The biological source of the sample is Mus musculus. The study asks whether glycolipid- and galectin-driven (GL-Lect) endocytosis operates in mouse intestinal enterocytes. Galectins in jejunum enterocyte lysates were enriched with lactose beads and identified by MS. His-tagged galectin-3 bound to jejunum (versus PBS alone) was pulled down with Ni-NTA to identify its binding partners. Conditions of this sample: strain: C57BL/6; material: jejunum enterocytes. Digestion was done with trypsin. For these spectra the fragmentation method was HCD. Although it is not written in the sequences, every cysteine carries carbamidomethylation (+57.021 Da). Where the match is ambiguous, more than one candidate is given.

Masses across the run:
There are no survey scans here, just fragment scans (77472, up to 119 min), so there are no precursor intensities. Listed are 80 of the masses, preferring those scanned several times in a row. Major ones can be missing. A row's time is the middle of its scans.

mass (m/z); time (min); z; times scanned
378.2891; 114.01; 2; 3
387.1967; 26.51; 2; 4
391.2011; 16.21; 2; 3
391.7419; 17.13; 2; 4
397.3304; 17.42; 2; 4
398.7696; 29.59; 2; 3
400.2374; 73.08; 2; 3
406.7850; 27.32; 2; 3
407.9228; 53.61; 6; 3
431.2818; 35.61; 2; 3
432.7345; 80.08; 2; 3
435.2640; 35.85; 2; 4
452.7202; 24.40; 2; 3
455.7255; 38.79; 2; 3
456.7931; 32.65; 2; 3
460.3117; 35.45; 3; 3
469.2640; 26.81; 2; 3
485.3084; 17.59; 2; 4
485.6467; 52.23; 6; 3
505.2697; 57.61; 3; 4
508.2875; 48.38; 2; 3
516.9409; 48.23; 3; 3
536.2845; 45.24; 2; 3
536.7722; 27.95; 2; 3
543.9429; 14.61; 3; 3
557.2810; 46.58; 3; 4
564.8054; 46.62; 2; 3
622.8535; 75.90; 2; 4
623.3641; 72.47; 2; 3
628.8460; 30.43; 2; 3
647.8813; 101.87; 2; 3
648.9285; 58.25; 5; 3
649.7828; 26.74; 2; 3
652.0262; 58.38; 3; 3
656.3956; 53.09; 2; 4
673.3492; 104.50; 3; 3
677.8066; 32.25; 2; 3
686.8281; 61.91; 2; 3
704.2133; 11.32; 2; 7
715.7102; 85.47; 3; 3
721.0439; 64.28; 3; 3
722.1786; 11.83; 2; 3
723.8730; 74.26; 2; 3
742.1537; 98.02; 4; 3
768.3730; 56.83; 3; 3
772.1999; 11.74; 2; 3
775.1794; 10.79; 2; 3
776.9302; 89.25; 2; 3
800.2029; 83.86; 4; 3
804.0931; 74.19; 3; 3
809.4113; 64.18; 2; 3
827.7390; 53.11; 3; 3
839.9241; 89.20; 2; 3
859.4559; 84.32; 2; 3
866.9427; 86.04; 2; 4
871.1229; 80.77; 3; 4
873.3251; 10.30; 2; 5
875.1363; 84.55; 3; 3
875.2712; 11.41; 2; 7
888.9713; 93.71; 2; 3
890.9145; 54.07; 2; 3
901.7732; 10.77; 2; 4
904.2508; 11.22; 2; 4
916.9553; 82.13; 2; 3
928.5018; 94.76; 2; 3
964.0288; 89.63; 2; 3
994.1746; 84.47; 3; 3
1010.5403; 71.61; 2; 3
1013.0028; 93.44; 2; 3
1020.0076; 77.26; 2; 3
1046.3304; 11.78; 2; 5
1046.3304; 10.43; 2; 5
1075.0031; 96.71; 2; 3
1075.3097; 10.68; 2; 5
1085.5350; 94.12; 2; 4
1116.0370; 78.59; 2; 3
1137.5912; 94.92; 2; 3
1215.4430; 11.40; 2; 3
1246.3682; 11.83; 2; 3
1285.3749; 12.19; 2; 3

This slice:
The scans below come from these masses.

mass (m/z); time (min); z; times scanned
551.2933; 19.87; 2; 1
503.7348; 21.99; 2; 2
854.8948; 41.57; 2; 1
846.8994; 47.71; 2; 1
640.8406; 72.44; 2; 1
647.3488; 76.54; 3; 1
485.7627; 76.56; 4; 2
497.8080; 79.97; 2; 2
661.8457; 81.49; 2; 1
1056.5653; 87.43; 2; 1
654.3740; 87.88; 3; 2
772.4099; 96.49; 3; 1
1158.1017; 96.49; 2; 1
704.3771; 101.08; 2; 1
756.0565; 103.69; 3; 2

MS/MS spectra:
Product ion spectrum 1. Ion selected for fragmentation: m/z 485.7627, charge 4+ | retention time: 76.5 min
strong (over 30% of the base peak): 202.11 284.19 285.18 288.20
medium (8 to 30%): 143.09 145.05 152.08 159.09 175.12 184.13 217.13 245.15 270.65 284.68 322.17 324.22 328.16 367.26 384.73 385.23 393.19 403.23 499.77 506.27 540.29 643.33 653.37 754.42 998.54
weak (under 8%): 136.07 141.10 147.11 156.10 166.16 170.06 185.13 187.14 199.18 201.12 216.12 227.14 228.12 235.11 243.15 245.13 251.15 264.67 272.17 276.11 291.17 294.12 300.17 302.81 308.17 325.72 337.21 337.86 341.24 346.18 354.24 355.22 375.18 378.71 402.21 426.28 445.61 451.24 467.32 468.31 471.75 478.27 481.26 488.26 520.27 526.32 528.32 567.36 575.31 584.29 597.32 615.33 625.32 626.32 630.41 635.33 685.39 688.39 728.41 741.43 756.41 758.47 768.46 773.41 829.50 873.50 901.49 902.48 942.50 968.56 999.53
Proposed peptide: [Acetyl]-HNVLHLWPFTIHDLR - 80% or another sequence or form - 20%
Labelled peaks:
y1: 175.12
y2: 288.20
y3: 403.23
y4: 540.29
y4 2+: 270.65
y5: 653.37
y6: 754.42
y7: 901.49
y7 2+: 451.24
y8: 998.54
y8 2+: 499.77
b2: 294.12
b3: 393.19
b4: 506.27
b5: 643.33
b5 2+: 322.17
b6: 756.41
b6 2+: 378.71
b7: 942.50
b7 2+: 471.75
b8 2+: 520.27
y9-NH3 2+: 584.29
b2-H2O: 276.11
b3-H2O: 375.18
b4-H2O: 488.26
b4-NH3 2+: 245.13
b5-H2O: 625.32
b10-H2O 2+: 635.33
a1: 152.08
a4: 478.27
a6: 728.41
parent-H2O 4+: 481.26
int PFT-H2O: 328.16
int PFT: 346.18
Imm-W: 159.09

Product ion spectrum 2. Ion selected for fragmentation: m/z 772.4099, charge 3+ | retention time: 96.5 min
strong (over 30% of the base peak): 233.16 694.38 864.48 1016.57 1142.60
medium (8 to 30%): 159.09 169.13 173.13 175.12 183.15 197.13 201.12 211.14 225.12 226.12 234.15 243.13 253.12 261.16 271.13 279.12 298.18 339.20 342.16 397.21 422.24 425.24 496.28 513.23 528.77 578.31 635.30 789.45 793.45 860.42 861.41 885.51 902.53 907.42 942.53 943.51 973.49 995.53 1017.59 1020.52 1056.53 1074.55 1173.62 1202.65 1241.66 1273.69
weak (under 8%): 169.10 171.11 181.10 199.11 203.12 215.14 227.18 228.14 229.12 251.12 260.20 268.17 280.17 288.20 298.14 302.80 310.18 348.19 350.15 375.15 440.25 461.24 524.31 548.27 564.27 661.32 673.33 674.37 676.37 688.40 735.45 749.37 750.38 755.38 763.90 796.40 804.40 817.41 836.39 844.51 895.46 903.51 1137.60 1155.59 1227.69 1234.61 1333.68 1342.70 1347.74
Proposed peptide: FLSSEAPQITVFMAVPTVYSK - 90%
Labelled peaks:
y2: 234.15
y3: 397.21
y3 2+: 199.11
y4: 496.28
y6: 694.38
y7: 793.45
y8: 864.48
y9: 995.53
y10: 1142.60
y11: 1241.66
y12: 1342.70
b2: 261.16
b3: 348.19
b5: 564.27
b6: 635.30
b8: 860.42
b9: 973.49
b10: 1074.55
b11: 1173.62
y6-H2O: 676.37
b10-H2O: 1056.53
b11-H2O: 1155.59
a2: 233.16
int AVP: 268.17
int VPT-H2O: 280.17
int EAP: 298.14
int VPT: 298.18
int PQI: 339.20
int FMA: 350.15
int SSEA: 375.15
int PQIT: 440.25
int PTVY: 461.24
int PTVYS: 548.27

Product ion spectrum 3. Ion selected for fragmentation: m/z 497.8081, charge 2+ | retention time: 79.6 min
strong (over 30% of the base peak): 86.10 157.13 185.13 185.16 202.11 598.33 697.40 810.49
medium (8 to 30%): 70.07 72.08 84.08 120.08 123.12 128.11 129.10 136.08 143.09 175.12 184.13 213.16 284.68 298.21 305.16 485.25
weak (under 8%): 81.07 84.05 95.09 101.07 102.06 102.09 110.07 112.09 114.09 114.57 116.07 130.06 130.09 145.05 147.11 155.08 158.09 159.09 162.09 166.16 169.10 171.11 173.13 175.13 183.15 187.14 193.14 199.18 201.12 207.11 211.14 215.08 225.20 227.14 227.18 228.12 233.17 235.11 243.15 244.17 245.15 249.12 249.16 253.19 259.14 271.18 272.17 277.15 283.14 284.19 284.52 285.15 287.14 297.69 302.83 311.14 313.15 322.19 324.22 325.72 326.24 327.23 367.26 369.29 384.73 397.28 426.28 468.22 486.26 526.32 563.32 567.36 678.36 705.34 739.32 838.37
Proposed peptide: ALLVLYFR - 99%
Labelled peaks:
y1: 175.12
y2: 322.19
y3: 485.25
y4: 598.33
y5: 697.40
y6: 810.49
b2: 185.13
b3: 298.21
b4: 397.28
y1-NH3: 158.09
y2-NH3: 305.16
y3-NH3: 468.22
a2: 157.13
a4: 369.29
int LV-CO: 185.16
int LL-CO: 199.18
int LV: 213.16
int LL: 227.18
int LY-CO: 249.16
int LY: 277.15
int YF-CO: 283.14
int YF: 311.14
int LLV: 326.24
Imm-V: 72.08
Imm-L/I: 86.10
Imm-R-NH3: 112.09
Imm-F: 120.08
Imm-Y: 136.08

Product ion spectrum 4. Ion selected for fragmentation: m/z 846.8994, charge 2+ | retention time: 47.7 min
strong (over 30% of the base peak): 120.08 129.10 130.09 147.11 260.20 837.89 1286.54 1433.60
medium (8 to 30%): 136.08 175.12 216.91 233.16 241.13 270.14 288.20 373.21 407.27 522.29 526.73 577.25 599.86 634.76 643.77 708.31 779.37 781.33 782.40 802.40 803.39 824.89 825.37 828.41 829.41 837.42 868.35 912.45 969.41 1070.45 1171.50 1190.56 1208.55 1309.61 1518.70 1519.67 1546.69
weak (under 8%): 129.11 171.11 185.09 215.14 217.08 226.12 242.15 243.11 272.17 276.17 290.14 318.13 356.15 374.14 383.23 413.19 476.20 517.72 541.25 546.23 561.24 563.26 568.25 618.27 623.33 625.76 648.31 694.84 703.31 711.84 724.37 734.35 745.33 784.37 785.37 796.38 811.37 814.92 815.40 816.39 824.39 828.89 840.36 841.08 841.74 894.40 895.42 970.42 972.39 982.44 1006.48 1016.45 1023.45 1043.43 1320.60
Proposed peptide: TRDMGGYSTTTDFIK - 99%
Labelled peaks:
y1: 147.11
y2: 260.20
y3: 407.27
y4: 522.29
y5: 623.33
y8: 912.45
y12: 1320.60
y14 2+: 796.38
b5: 561.24
b6: 618.27
b7: 781.33
b8: 868.35
b9: 969.41
b10: 1070.45
b11: 1171.50
b12: 1286.54
b12 2+: 643.77
b13: 1433.60
b14: 1546.69
y1-H2O: 129.10
y1-NH3: 130.09
b2-NH3: 241.13
b3-NH3: 356.15
b9-H2O 2+: 476.20
b10-H2O 2+: 526.73
b11-H2O 2+: 577.25
b12-H2O 2+: 634.76
b13-H2O 2+: 708.31
a8: 840.36
parent-H2O 2+: 837.89
int TD: 217.08
int TTD: 318.13
Imm-F: 120.08
Imm-R: 129.11
Imm-Y: 136.08

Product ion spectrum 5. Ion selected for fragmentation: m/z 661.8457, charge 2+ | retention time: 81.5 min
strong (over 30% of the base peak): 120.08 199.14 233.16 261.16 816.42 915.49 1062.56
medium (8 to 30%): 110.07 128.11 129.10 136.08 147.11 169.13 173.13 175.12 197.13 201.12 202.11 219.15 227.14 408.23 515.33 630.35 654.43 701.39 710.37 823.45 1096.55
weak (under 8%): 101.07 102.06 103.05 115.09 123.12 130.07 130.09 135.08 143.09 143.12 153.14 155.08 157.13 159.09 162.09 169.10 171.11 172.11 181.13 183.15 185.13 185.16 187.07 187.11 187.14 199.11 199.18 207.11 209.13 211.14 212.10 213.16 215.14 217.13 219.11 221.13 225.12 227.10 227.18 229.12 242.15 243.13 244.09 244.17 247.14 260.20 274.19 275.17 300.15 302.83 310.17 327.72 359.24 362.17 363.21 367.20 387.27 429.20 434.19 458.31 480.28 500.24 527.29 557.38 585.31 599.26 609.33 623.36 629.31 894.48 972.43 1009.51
Proposed peptide: [Acetyl]-ALSDALTELGYK - 70% or another sequence or form - 30%
Labelled peaks:
y1: 147.11
y2: 310.17
y3: 367.20
y4: 480.28
y5: 609.33
y6: 710.37
y7: 823.45
y8: 894.48
y9: 1009.51
y10: 1096.55
b2: 227.14
b4: 429.20
b5: 500.24
y1-H2O: 129.10
y1-NH3: 130.09
b2-H2O: 209.13
a2: 199.14
Imm-E: 102.06
Imm-Y: 136.08

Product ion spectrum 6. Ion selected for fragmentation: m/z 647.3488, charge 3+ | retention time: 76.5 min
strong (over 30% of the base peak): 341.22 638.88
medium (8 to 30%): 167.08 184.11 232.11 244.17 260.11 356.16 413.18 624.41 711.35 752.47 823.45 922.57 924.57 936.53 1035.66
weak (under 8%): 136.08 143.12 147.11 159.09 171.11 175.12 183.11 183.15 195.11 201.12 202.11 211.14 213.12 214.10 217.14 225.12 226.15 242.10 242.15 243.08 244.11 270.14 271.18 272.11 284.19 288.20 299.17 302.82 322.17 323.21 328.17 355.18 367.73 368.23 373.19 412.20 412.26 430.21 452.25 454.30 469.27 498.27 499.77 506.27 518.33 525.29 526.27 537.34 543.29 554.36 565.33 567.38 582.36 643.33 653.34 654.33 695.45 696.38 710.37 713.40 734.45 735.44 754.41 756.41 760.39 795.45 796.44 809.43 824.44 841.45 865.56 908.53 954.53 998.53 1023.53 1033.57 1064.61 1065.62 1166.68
Proposed peptide: [Acetyl]-HNVLHLWPFTIHDLR - 30% or another sequence or form - 70%
Labelled peaks:
y1: 175.12
y2: 288.20
y6: 754.41
y8: 998.53
y8 2+: 499.77
b4: 506.27
b5: 643.33
b5 2+: 322.17
b6: 756.41
y2-NH3: 271.18
b12-H2O 2+: 760.39
Imm-W: 159.09

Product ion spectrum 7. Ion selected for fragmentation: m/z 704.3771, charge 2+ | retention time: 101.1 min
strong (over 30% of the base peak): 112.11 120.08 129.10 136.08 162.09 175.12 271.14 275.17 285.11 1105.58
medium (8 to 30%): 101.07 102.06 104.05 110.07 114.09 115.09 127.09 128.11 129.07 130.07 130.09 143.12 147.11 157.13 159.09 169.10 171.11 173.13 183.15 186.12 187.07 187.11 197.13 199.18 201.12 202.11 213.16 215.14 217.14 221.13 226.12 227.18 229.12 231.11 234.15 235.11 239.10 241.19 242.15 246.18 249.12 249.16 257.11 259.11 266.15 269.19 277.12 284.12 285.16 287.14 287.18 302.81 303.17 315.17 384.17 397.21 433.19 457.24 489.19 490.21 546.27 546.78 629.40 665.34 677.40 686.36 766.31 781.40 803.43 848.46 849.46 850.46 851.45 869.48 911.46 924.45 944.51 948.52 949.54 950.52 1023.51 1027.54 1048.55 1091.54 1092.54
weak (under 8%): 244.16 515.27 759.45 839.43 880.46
Proposed peptide: [Delta:H(2)C(2)]-YLGPAVLMQAYR - 80% or another sequence or form - 20%
Labelled peaks:
y1: 175.12
y6: 781.40
y7: 880.46
y9: 1048.55
y10: 1105.58
b2: 303.17
b4: 457.24
b2-H2O: 285.16
a1: 162.09
a2: 275.17
int GPA: 226.12
Imm-Q: 101.07
Imm-M: 104.05
Imm-Y: 136.08

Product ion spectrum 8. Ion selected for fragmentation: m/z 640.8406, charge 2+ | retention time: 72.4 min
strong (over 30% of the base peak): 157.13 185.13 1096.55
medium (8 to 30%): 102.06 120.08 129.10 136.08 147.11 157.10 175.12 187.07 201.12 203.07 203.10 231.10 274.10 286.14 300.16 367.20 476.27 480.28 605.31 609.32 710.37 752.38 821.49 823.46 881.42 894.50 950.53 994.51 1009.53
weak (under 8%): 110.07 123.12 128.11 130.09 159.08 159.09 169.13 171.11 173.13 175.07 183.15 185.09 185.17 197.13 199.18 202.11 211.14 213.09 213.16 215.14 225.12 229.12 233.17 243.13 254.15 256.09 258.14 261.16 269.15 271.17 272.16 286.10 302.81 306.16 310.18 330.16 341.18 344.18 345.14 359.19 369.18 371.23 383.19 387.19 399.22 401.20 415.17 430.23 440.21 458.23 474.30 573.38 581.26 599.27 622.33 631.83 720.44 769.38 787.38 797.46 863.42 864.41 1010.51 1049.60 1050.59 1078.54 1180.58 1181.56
Proposed peptide: ALSDALTELGYK - 99%
Labelled peaks:
y1: 147.11
y2: 310.18
y3: 367.20
y4: 480.28
y5: 609.32
y6: 710.37
y7: 823.46
y8: 894.50
y9: 1009.53
y10: 1096.55
b2: 185.13
b3: 272.16
b4: 387.19
b5: 458.23
y1-H2O: 129.10
y1-NH3: 130.09
y10-H2O: 1078.54
b3-H2O: 254.15
b4-H2O: 369.18
b5-H2O: 440.21
a2: 157.13
a4: 359.19
a5: 430.23
parent-H2O 2+: 631.83
int DA-CO: 159.08
int LG: 171.11
int LS-CO: 173.13
int SD-CO: 175.07
int DA: 187.07
int LT-H2O: 197.13
int LS: 201.12
int SD: 203.07
int TE-CO: 203.10
int TE-H2O: 213.09
int LT: 215.14
int EL-H2O: 225.12
int TE: 231.10
int EL: 243.13
int SDA-H2O: 256.09
int SDA: 274.10
int DAL: 300.16
int LTE: 344.18
int DALT: 401.20
Imm-E: 102.06
Imm-Y: 136.08
Likely also present: VGEIEFEGLMR, charge 2, m/z 640.32; its peaks: b2 157.10, y1 175.12, b3 286.14, y2 306.16, b4 399.22, y4 476.27, y6 752.38, y7 881.42, y8 994.51

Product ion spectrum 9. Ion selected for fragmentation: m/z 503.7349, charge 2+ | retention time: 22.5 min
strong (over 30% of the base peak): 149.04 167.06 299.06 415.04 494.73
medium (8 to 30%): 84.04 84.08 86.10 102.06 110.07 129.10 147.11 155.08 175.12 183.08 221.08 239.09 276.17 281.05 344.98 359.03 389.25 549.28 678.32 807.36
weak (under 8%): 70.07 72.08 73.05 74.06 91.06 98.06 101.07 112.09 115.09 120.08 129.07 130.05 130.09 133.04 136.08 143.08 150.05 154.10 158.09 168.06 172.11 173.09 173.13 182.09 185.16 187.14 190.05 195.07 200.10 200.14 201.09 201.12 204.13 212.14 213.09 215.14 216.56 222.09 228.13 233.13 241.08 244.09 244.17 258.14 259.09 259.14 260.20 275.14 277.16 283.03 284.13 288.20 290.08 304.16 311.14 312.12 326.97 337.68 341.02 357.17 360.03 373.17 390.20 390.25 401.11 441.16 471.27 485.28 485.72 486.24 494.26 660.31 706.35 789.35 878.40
Proposed peptide: QAEECITR - 99%
Labelled peaks:
y1: 175.12
y2: 276.17
y3: 389.25
y4: 549.28
y4 2+: 275.14
y5: 678.32
y6: 807.36
y7: 878.40
b2: 200.10
y1-NH3: 158.09
y2-NH3: 259.14
y5-H2O: 660.31
y6-H2O: 789.35
b2-H2O: 182.09
b2-NH3: 183.08
b3-H2O: 311.14
b3-NH3: 312.12
b4-NH3: 441.16
a1: 101.07
a2: 172.11
parent-H2O 2+: 494.73
Imm-T: 74.06
Imm-E-H2O: 84.04
Imm-L/I: 86.10
Imm-E: 102.06
Imm-R-NH3: 112.09
Imm-C(cam): 133.04

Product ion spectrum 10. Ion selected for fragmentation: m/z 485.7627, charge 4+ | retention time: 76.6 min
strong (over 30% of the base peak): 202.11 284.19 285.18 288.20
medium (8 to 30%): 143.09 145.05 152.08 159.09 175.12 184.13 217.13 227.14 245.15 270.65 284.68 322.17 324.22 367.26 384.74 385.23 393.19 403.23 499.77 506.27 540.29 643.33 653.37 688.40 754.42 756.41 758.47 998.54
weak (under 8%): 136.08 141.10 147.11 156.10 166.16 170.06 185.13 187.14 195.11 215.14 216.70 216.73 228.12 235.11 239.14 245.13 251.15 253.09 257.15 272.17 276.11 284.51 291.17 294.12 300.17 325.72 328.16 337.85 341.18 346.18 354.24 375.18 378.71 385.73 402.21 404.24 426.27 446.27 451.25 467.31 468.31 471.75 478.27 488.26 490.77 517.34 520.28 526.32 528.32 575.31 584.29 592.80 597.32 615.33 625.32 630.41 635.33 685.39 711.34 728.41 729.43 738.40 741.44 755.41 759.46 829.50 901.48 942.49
Proposed peptide: [Acetyl]-HNVLHLWPFTIHDLR - 80% or another sequence or form - 20%
Labelled peaks:
y1: 175.12
y2: 288.20
y3: 403.23
y4: 540.29
y4 2+: 270.65
y5: 653.37
y6: 754.42
y7: 901.48
y7 2+: 451.25
y8: 998.54
y8 2+: 499.77
y9 2+: 592.80
b2: 294.12
b3: 393.19
b4: 506.27
b5: 643.33
b5 2+: 322.17
b6: 756.41
b6 2+: 378.71
b7: 942.49
b7 2+: 471.75
b8 2+: 520.28
y8-H2O 2+: 490.77
y9-NH3 2+: 584.29
b2-H2O: 276.11
b3-H2O: 375.18
b4-H2O: 488.26
b4-NH3 2+: 245.13
b5-H2O: 625.32
b6-H2O: 738.40
b10-H2O 2+: 635.33
a1: 152.08
a6: 728.41
int PFTIHD: 711.34
Imm-W: 159.09

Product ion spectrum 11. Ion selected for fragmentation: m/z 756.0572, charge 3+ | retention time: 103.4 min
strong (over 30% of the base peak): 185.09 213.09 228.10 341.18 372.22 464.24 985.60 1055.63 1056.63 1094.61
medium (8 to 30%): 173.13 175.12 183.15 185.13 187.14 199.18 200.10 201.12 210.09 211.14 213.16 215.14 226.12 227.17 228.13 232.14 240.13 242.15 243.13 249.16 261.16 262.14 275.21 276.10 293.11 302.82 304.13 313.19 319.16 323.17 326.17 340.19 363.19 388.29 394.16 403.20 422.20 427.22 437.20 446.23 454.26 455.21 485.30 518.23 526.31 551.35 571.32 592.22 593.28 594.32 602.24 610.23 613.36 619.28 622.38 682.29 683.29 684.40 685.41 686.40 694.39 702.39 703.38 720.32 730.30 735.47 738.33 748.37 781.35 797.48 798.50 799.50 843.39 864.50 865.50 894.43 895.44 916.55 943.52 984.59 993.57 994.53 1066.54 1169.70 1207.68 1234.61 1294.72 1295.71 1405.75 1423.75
Proposed peptide: none found

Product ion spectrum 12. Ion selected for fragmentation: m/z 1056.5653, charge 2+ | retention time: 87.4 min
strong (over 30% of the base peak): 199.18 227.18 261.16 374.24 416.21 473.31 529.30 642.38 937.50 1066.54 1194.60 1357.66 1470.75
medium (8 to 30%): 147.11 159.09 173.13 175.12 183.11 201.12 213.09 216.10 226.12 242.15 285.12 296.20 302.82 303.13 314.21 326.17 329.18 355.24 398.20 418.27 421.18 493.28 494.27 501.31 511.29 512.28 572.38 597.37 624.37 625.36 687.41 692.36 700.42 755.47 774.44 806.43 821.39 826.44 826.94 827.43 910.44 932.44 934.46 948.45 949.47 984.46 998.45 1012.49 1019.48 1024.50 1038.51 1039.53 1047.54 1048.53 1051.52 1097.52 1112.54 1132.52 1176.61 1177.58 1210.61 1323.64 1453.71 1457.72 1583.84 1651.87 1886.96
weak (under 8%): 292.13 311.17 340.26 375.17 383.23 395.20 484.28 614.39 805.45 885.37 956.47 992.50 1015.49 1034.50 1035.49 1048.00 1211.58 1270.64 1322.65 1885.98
Proposed peptide: LISSQLLYQEYSDVVLNK - 99%
Labelled peaks:
y1: 147.11
y2: 261.16
y3: 374.24
y4: 473.31
y5: 572.38
y6: 687.41
y7: 774.44
y8: 937.50
y9: 1066.54
y10: 1194.60
y11: 1357.66
y12: 1470.75
y13: 1583.84
b2: 227.18
b3: 314.21
b5: 529.30
b6: 642.38
b7: 755.47
y9-H2O: 1048.53
y10-NH3: 1177.58
y12-NH3: 1453.71
b3-H2O: 296.20
b4-H2O: 383.23
b5-H2O: 511.29
b5-NH3: 512.28
b6-H2O: 624.37
a2: 199.18
a5: 501.31
a6: 614.39
int IS-CO: 173.13
int IS-H2O: 183.11
int IS: 201.12
int SQ: 216.10
int QL: 242.15
int SSQ-H2O: 285.12
int YQ: 292.13
int SSQ: 303.13
int SQL-H2O: 311.17
int SQL: 329.18
int QLL: 355.24
int ISSQ: 416.21
int YQE: 421.18

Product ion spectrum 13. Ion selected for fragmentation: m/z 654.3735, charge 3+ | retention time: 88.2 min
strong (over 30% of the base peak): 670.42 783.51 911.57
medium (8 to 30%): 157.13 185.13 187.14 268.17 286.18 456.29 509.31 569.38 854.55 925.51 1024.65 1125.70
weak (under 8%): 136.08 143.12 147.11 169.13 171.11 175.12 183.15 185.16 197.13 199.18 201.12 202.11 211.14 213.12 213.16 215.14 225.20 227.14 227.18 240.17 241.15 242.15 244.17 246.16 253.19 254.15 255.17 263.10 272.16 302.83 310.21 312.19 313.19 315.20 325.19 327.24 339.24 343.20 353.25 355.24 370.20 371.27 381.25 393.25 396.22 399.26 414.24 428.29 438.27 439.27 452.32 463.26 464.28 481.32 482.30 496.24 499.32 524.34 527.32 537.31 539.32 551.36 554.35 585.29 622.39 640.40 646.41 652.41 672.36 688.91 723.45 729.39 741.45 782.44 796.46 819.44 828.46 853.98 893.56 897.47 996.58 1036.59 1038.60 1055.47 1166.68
Proposed peptide: [Acetyl]-VLDSGAPIKIPVGPETLGR - 40% or another sequence or form - 60%
Labelled peaks:
y1: 175.12
y6: 672.36
y7: 729.39
y8: 828.46
y9: 925.51
y9 2+: 463.26
y10: 1038.60
y11: 1166.68
y13 2+: 688.91
y16 2+: 796.46
y17 2+: 853.98
b2: 255.17
b3: 370.20
b6: 585.29
b10: 1036.59
b5-H2O: 496.24
a2: 227.18

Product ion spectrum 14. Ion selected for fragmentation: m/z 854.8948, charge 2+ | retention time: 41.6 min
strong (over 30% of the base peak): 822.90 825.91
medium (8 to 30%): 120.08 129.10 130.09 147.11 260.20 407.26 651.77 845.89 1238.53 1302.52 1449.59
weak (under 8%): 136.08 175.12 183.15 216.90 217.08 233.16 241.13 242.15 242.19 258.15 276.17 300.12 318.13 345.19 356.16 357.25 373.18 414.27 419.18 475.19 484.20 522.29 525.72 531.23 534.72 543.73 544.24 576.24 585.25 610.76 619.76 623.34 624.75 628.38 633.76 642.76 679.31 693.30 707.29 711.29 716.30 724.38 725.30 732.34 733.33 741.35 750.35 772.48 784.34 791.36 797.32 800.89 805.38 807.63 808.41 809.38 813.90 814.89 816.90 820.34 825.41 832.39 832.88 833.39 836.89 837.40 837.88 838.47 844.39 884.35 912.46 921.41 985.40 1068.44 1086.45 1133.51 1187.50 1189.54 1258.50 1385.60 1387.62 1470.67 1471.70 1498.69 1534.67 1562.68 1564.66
Against scan 4, the neutral mass is about 15.99 Da heavier. The peaks in common include scan 4's y1, y2, y3, y4, y5 and y8. Moved by the same mass: that scan's b7 to 797.32, b8 to 884.35, b9 to 985.40, b10 to 1086.45, b11 to 1187.50.
Proposed peptide: TRDM[Oxidation]GGYSTTTDFIK - 99%
Labelled peaks:
y1: 147.11
y2: 260.20
y3: 407.26
y4: 522.29
y5: 623.34
y8: 912.46
b2: 258.15
b3: 373.18
b7: 797.32
b8: 884.35
b9: 985.40
b10: 1086.45
b10 2+: 543.73
b11: 1187.50
b12: 1302.52
b12 2+: 651.77
b13: 1449.59
b13 2+: 725.30
b14: 1562.68
y1-H2O: 129.10
y1-NH3: 130.09
y2-H2O: 242.19
y7-NH3: 808.41
b2-NH3: 241.13
b3-NH3: 356.16
b9-CH4SO: 921.41
b9-H2O 2+: 484.20
b10-H2O: 1068.44
b10-H2O 2+: 534.72
b11-H2O 2+: 585.25
b12-CH4SO: 1238.53
b12-H2O 2+: 642.76
b13-CH4SO: 1385.60
b13-H2O 2+: 716.30
a3: 345.19
a14: 1534.67
parent-CH4SO 2+: 822.90
parent-H2O 2+: 845.89
int TD: 217.08
int TTD-H2O: 300.12
int TTD: 318.13
int TTTD: 419.18
Imm-F: 120.08
Imm-Y: 136.08

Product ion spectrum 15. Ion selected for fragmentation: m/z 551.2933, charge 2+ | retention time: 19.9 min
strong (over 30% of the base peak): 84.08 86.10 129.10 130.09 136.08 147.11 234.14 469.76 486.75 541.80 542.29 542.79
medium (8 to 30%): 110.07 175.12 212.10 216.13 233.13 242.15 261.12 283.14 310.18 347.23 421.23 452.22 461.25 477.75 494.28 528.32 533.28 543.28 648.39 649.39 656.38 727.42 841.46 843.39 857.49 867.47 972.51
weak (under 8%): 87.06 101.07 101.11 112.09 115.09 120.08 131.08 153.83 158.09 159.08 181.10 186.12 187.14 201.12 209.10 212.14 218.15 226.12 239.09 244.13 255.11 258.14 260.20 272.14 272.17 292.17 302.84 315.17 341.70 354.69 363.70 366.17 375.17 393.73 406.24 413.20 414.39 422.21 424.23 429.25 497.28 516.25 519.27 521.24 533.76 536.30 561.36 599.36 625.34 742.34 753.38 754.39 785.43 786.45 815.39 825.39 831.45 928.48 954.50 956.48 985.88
Proposed peptide: YPNAGAGAKPR - 99%
Labelled peaks:
y1: 175.12
y2: 272.17
y5: 528.32
y6: 599.36
y7: 656.38
y8: 727.42
y9: 841.46
y9 2+: 421.23
y10 2+: 469.76
b2: 261.12
b3: 375.17
y1-NH3: 158.09
y10-NH3 2+: 461.25
a2: 233.13
parent-H2O 2+: 542.29
int PNA: 283.14
Imm-K-NH3: 84.08
Imm-N: 87.06
Imm-K: 101.11
Imm-R-NH3: 112.09
Imm-Y: 136.08

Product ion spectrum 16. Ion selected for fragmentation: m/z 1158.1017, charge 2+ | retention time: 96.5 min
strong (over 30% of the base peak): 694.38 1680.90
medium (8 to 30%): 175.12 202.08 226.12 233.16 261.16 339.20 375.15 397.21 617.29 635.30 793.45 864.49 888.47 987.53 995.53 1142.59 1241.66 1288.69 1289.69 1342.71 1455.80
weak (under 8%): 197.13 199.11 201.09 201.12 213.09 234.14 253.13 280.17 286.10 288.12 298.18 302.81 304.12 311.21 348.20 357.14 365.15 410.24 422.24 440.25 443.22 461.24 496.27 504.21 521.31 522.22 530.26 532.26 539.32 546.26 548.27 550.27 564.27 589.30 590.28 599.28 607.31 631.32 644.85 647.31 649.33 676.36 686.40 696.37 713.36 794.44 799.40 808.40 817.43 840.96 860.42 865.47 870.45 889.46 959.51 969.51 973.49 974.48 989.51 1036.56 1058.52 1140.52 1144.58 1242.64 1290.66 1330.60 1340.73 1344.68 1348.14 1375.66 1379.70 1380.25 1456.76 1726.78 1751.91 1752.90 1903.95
Same neutral mass as scan 2, in a different charge state and at about the same time. Recurring here: that scan's y4, y6, y7, y8, y9, y10, y11 and y12.
Proposed peptide: FLSSEAPQITVFMAVPTVYSK - 99%
Labelled peaks:
y2: 234.14
y3: 397.21
y4: 496.27
y6: 694.38
y7: 793.45
y8: 864.49
y9: 995.53
y10: 1142.59
y11: 1241.66
y12: 1342.71
y13: 1455.80
y15: 1680.90
y15 2+: 840.96
y16: 1751.91
b2: 261.16
b3: 348.20
b5: 564.27
b6: 635.30
b8: 860.42
b9: 973.49
y6-H2O: 676.36
b5-H2O: 546.26
b6-H2O: 617.29
a2: 233.16
a6: 607.31
int VP: 197.13
int PT: 199.11
int EA: 201.09
int LS: 201.12
int PQ: 226.12
int VPT-H2O: 280.17
int SSE-H2O: 286.10
int SEA: 288.12
int VPT: 298.18
int SSE: 304.12
int PQI: 339.20
int SSEA: 375.15
int APQI: 410.24
int PQIT: 440.25
int PTVY: 461.24
int PTVYS: 548.27

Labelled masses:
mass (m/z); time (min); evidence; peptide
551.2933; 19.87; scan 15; YPNAGAGAKPR
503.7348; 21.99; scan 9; QAEECITR
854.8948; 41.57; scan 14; TRDM[Oxidation]GGYSTTTDFIK
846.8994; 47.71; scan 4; TRDMGGYSTTTDFIK
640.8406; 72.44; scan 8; ALSDALTELGYK
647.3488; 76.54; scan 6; [Acetyl]-HNVLHLWPFTIHDLR (only a guess)
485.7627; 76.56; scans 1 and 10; [Acetyl]-HNVLHLWPFTIHDLR (uncertain)
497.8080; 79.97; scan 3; ALLVLYFR
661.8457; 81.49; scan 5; [Acetyl]-ALSDALTELGYK (uncertain)
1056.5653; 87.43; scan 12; LISSQLLYQEYSDVVLNK
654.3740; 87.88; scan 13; [Acetyl]-VLDSGAPIKIPVGPETLGR (only a guess)
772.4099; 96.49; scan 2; FLSSEAPQITVFMAVPTVYSK
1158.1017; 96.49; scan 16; FLSSEAPQITVFMAVPTVYSK
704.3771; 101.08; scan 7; [Delta:H(2)C(2)]-YLGPAVLMQAYR (uncertain)
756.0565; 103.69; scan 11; unassigned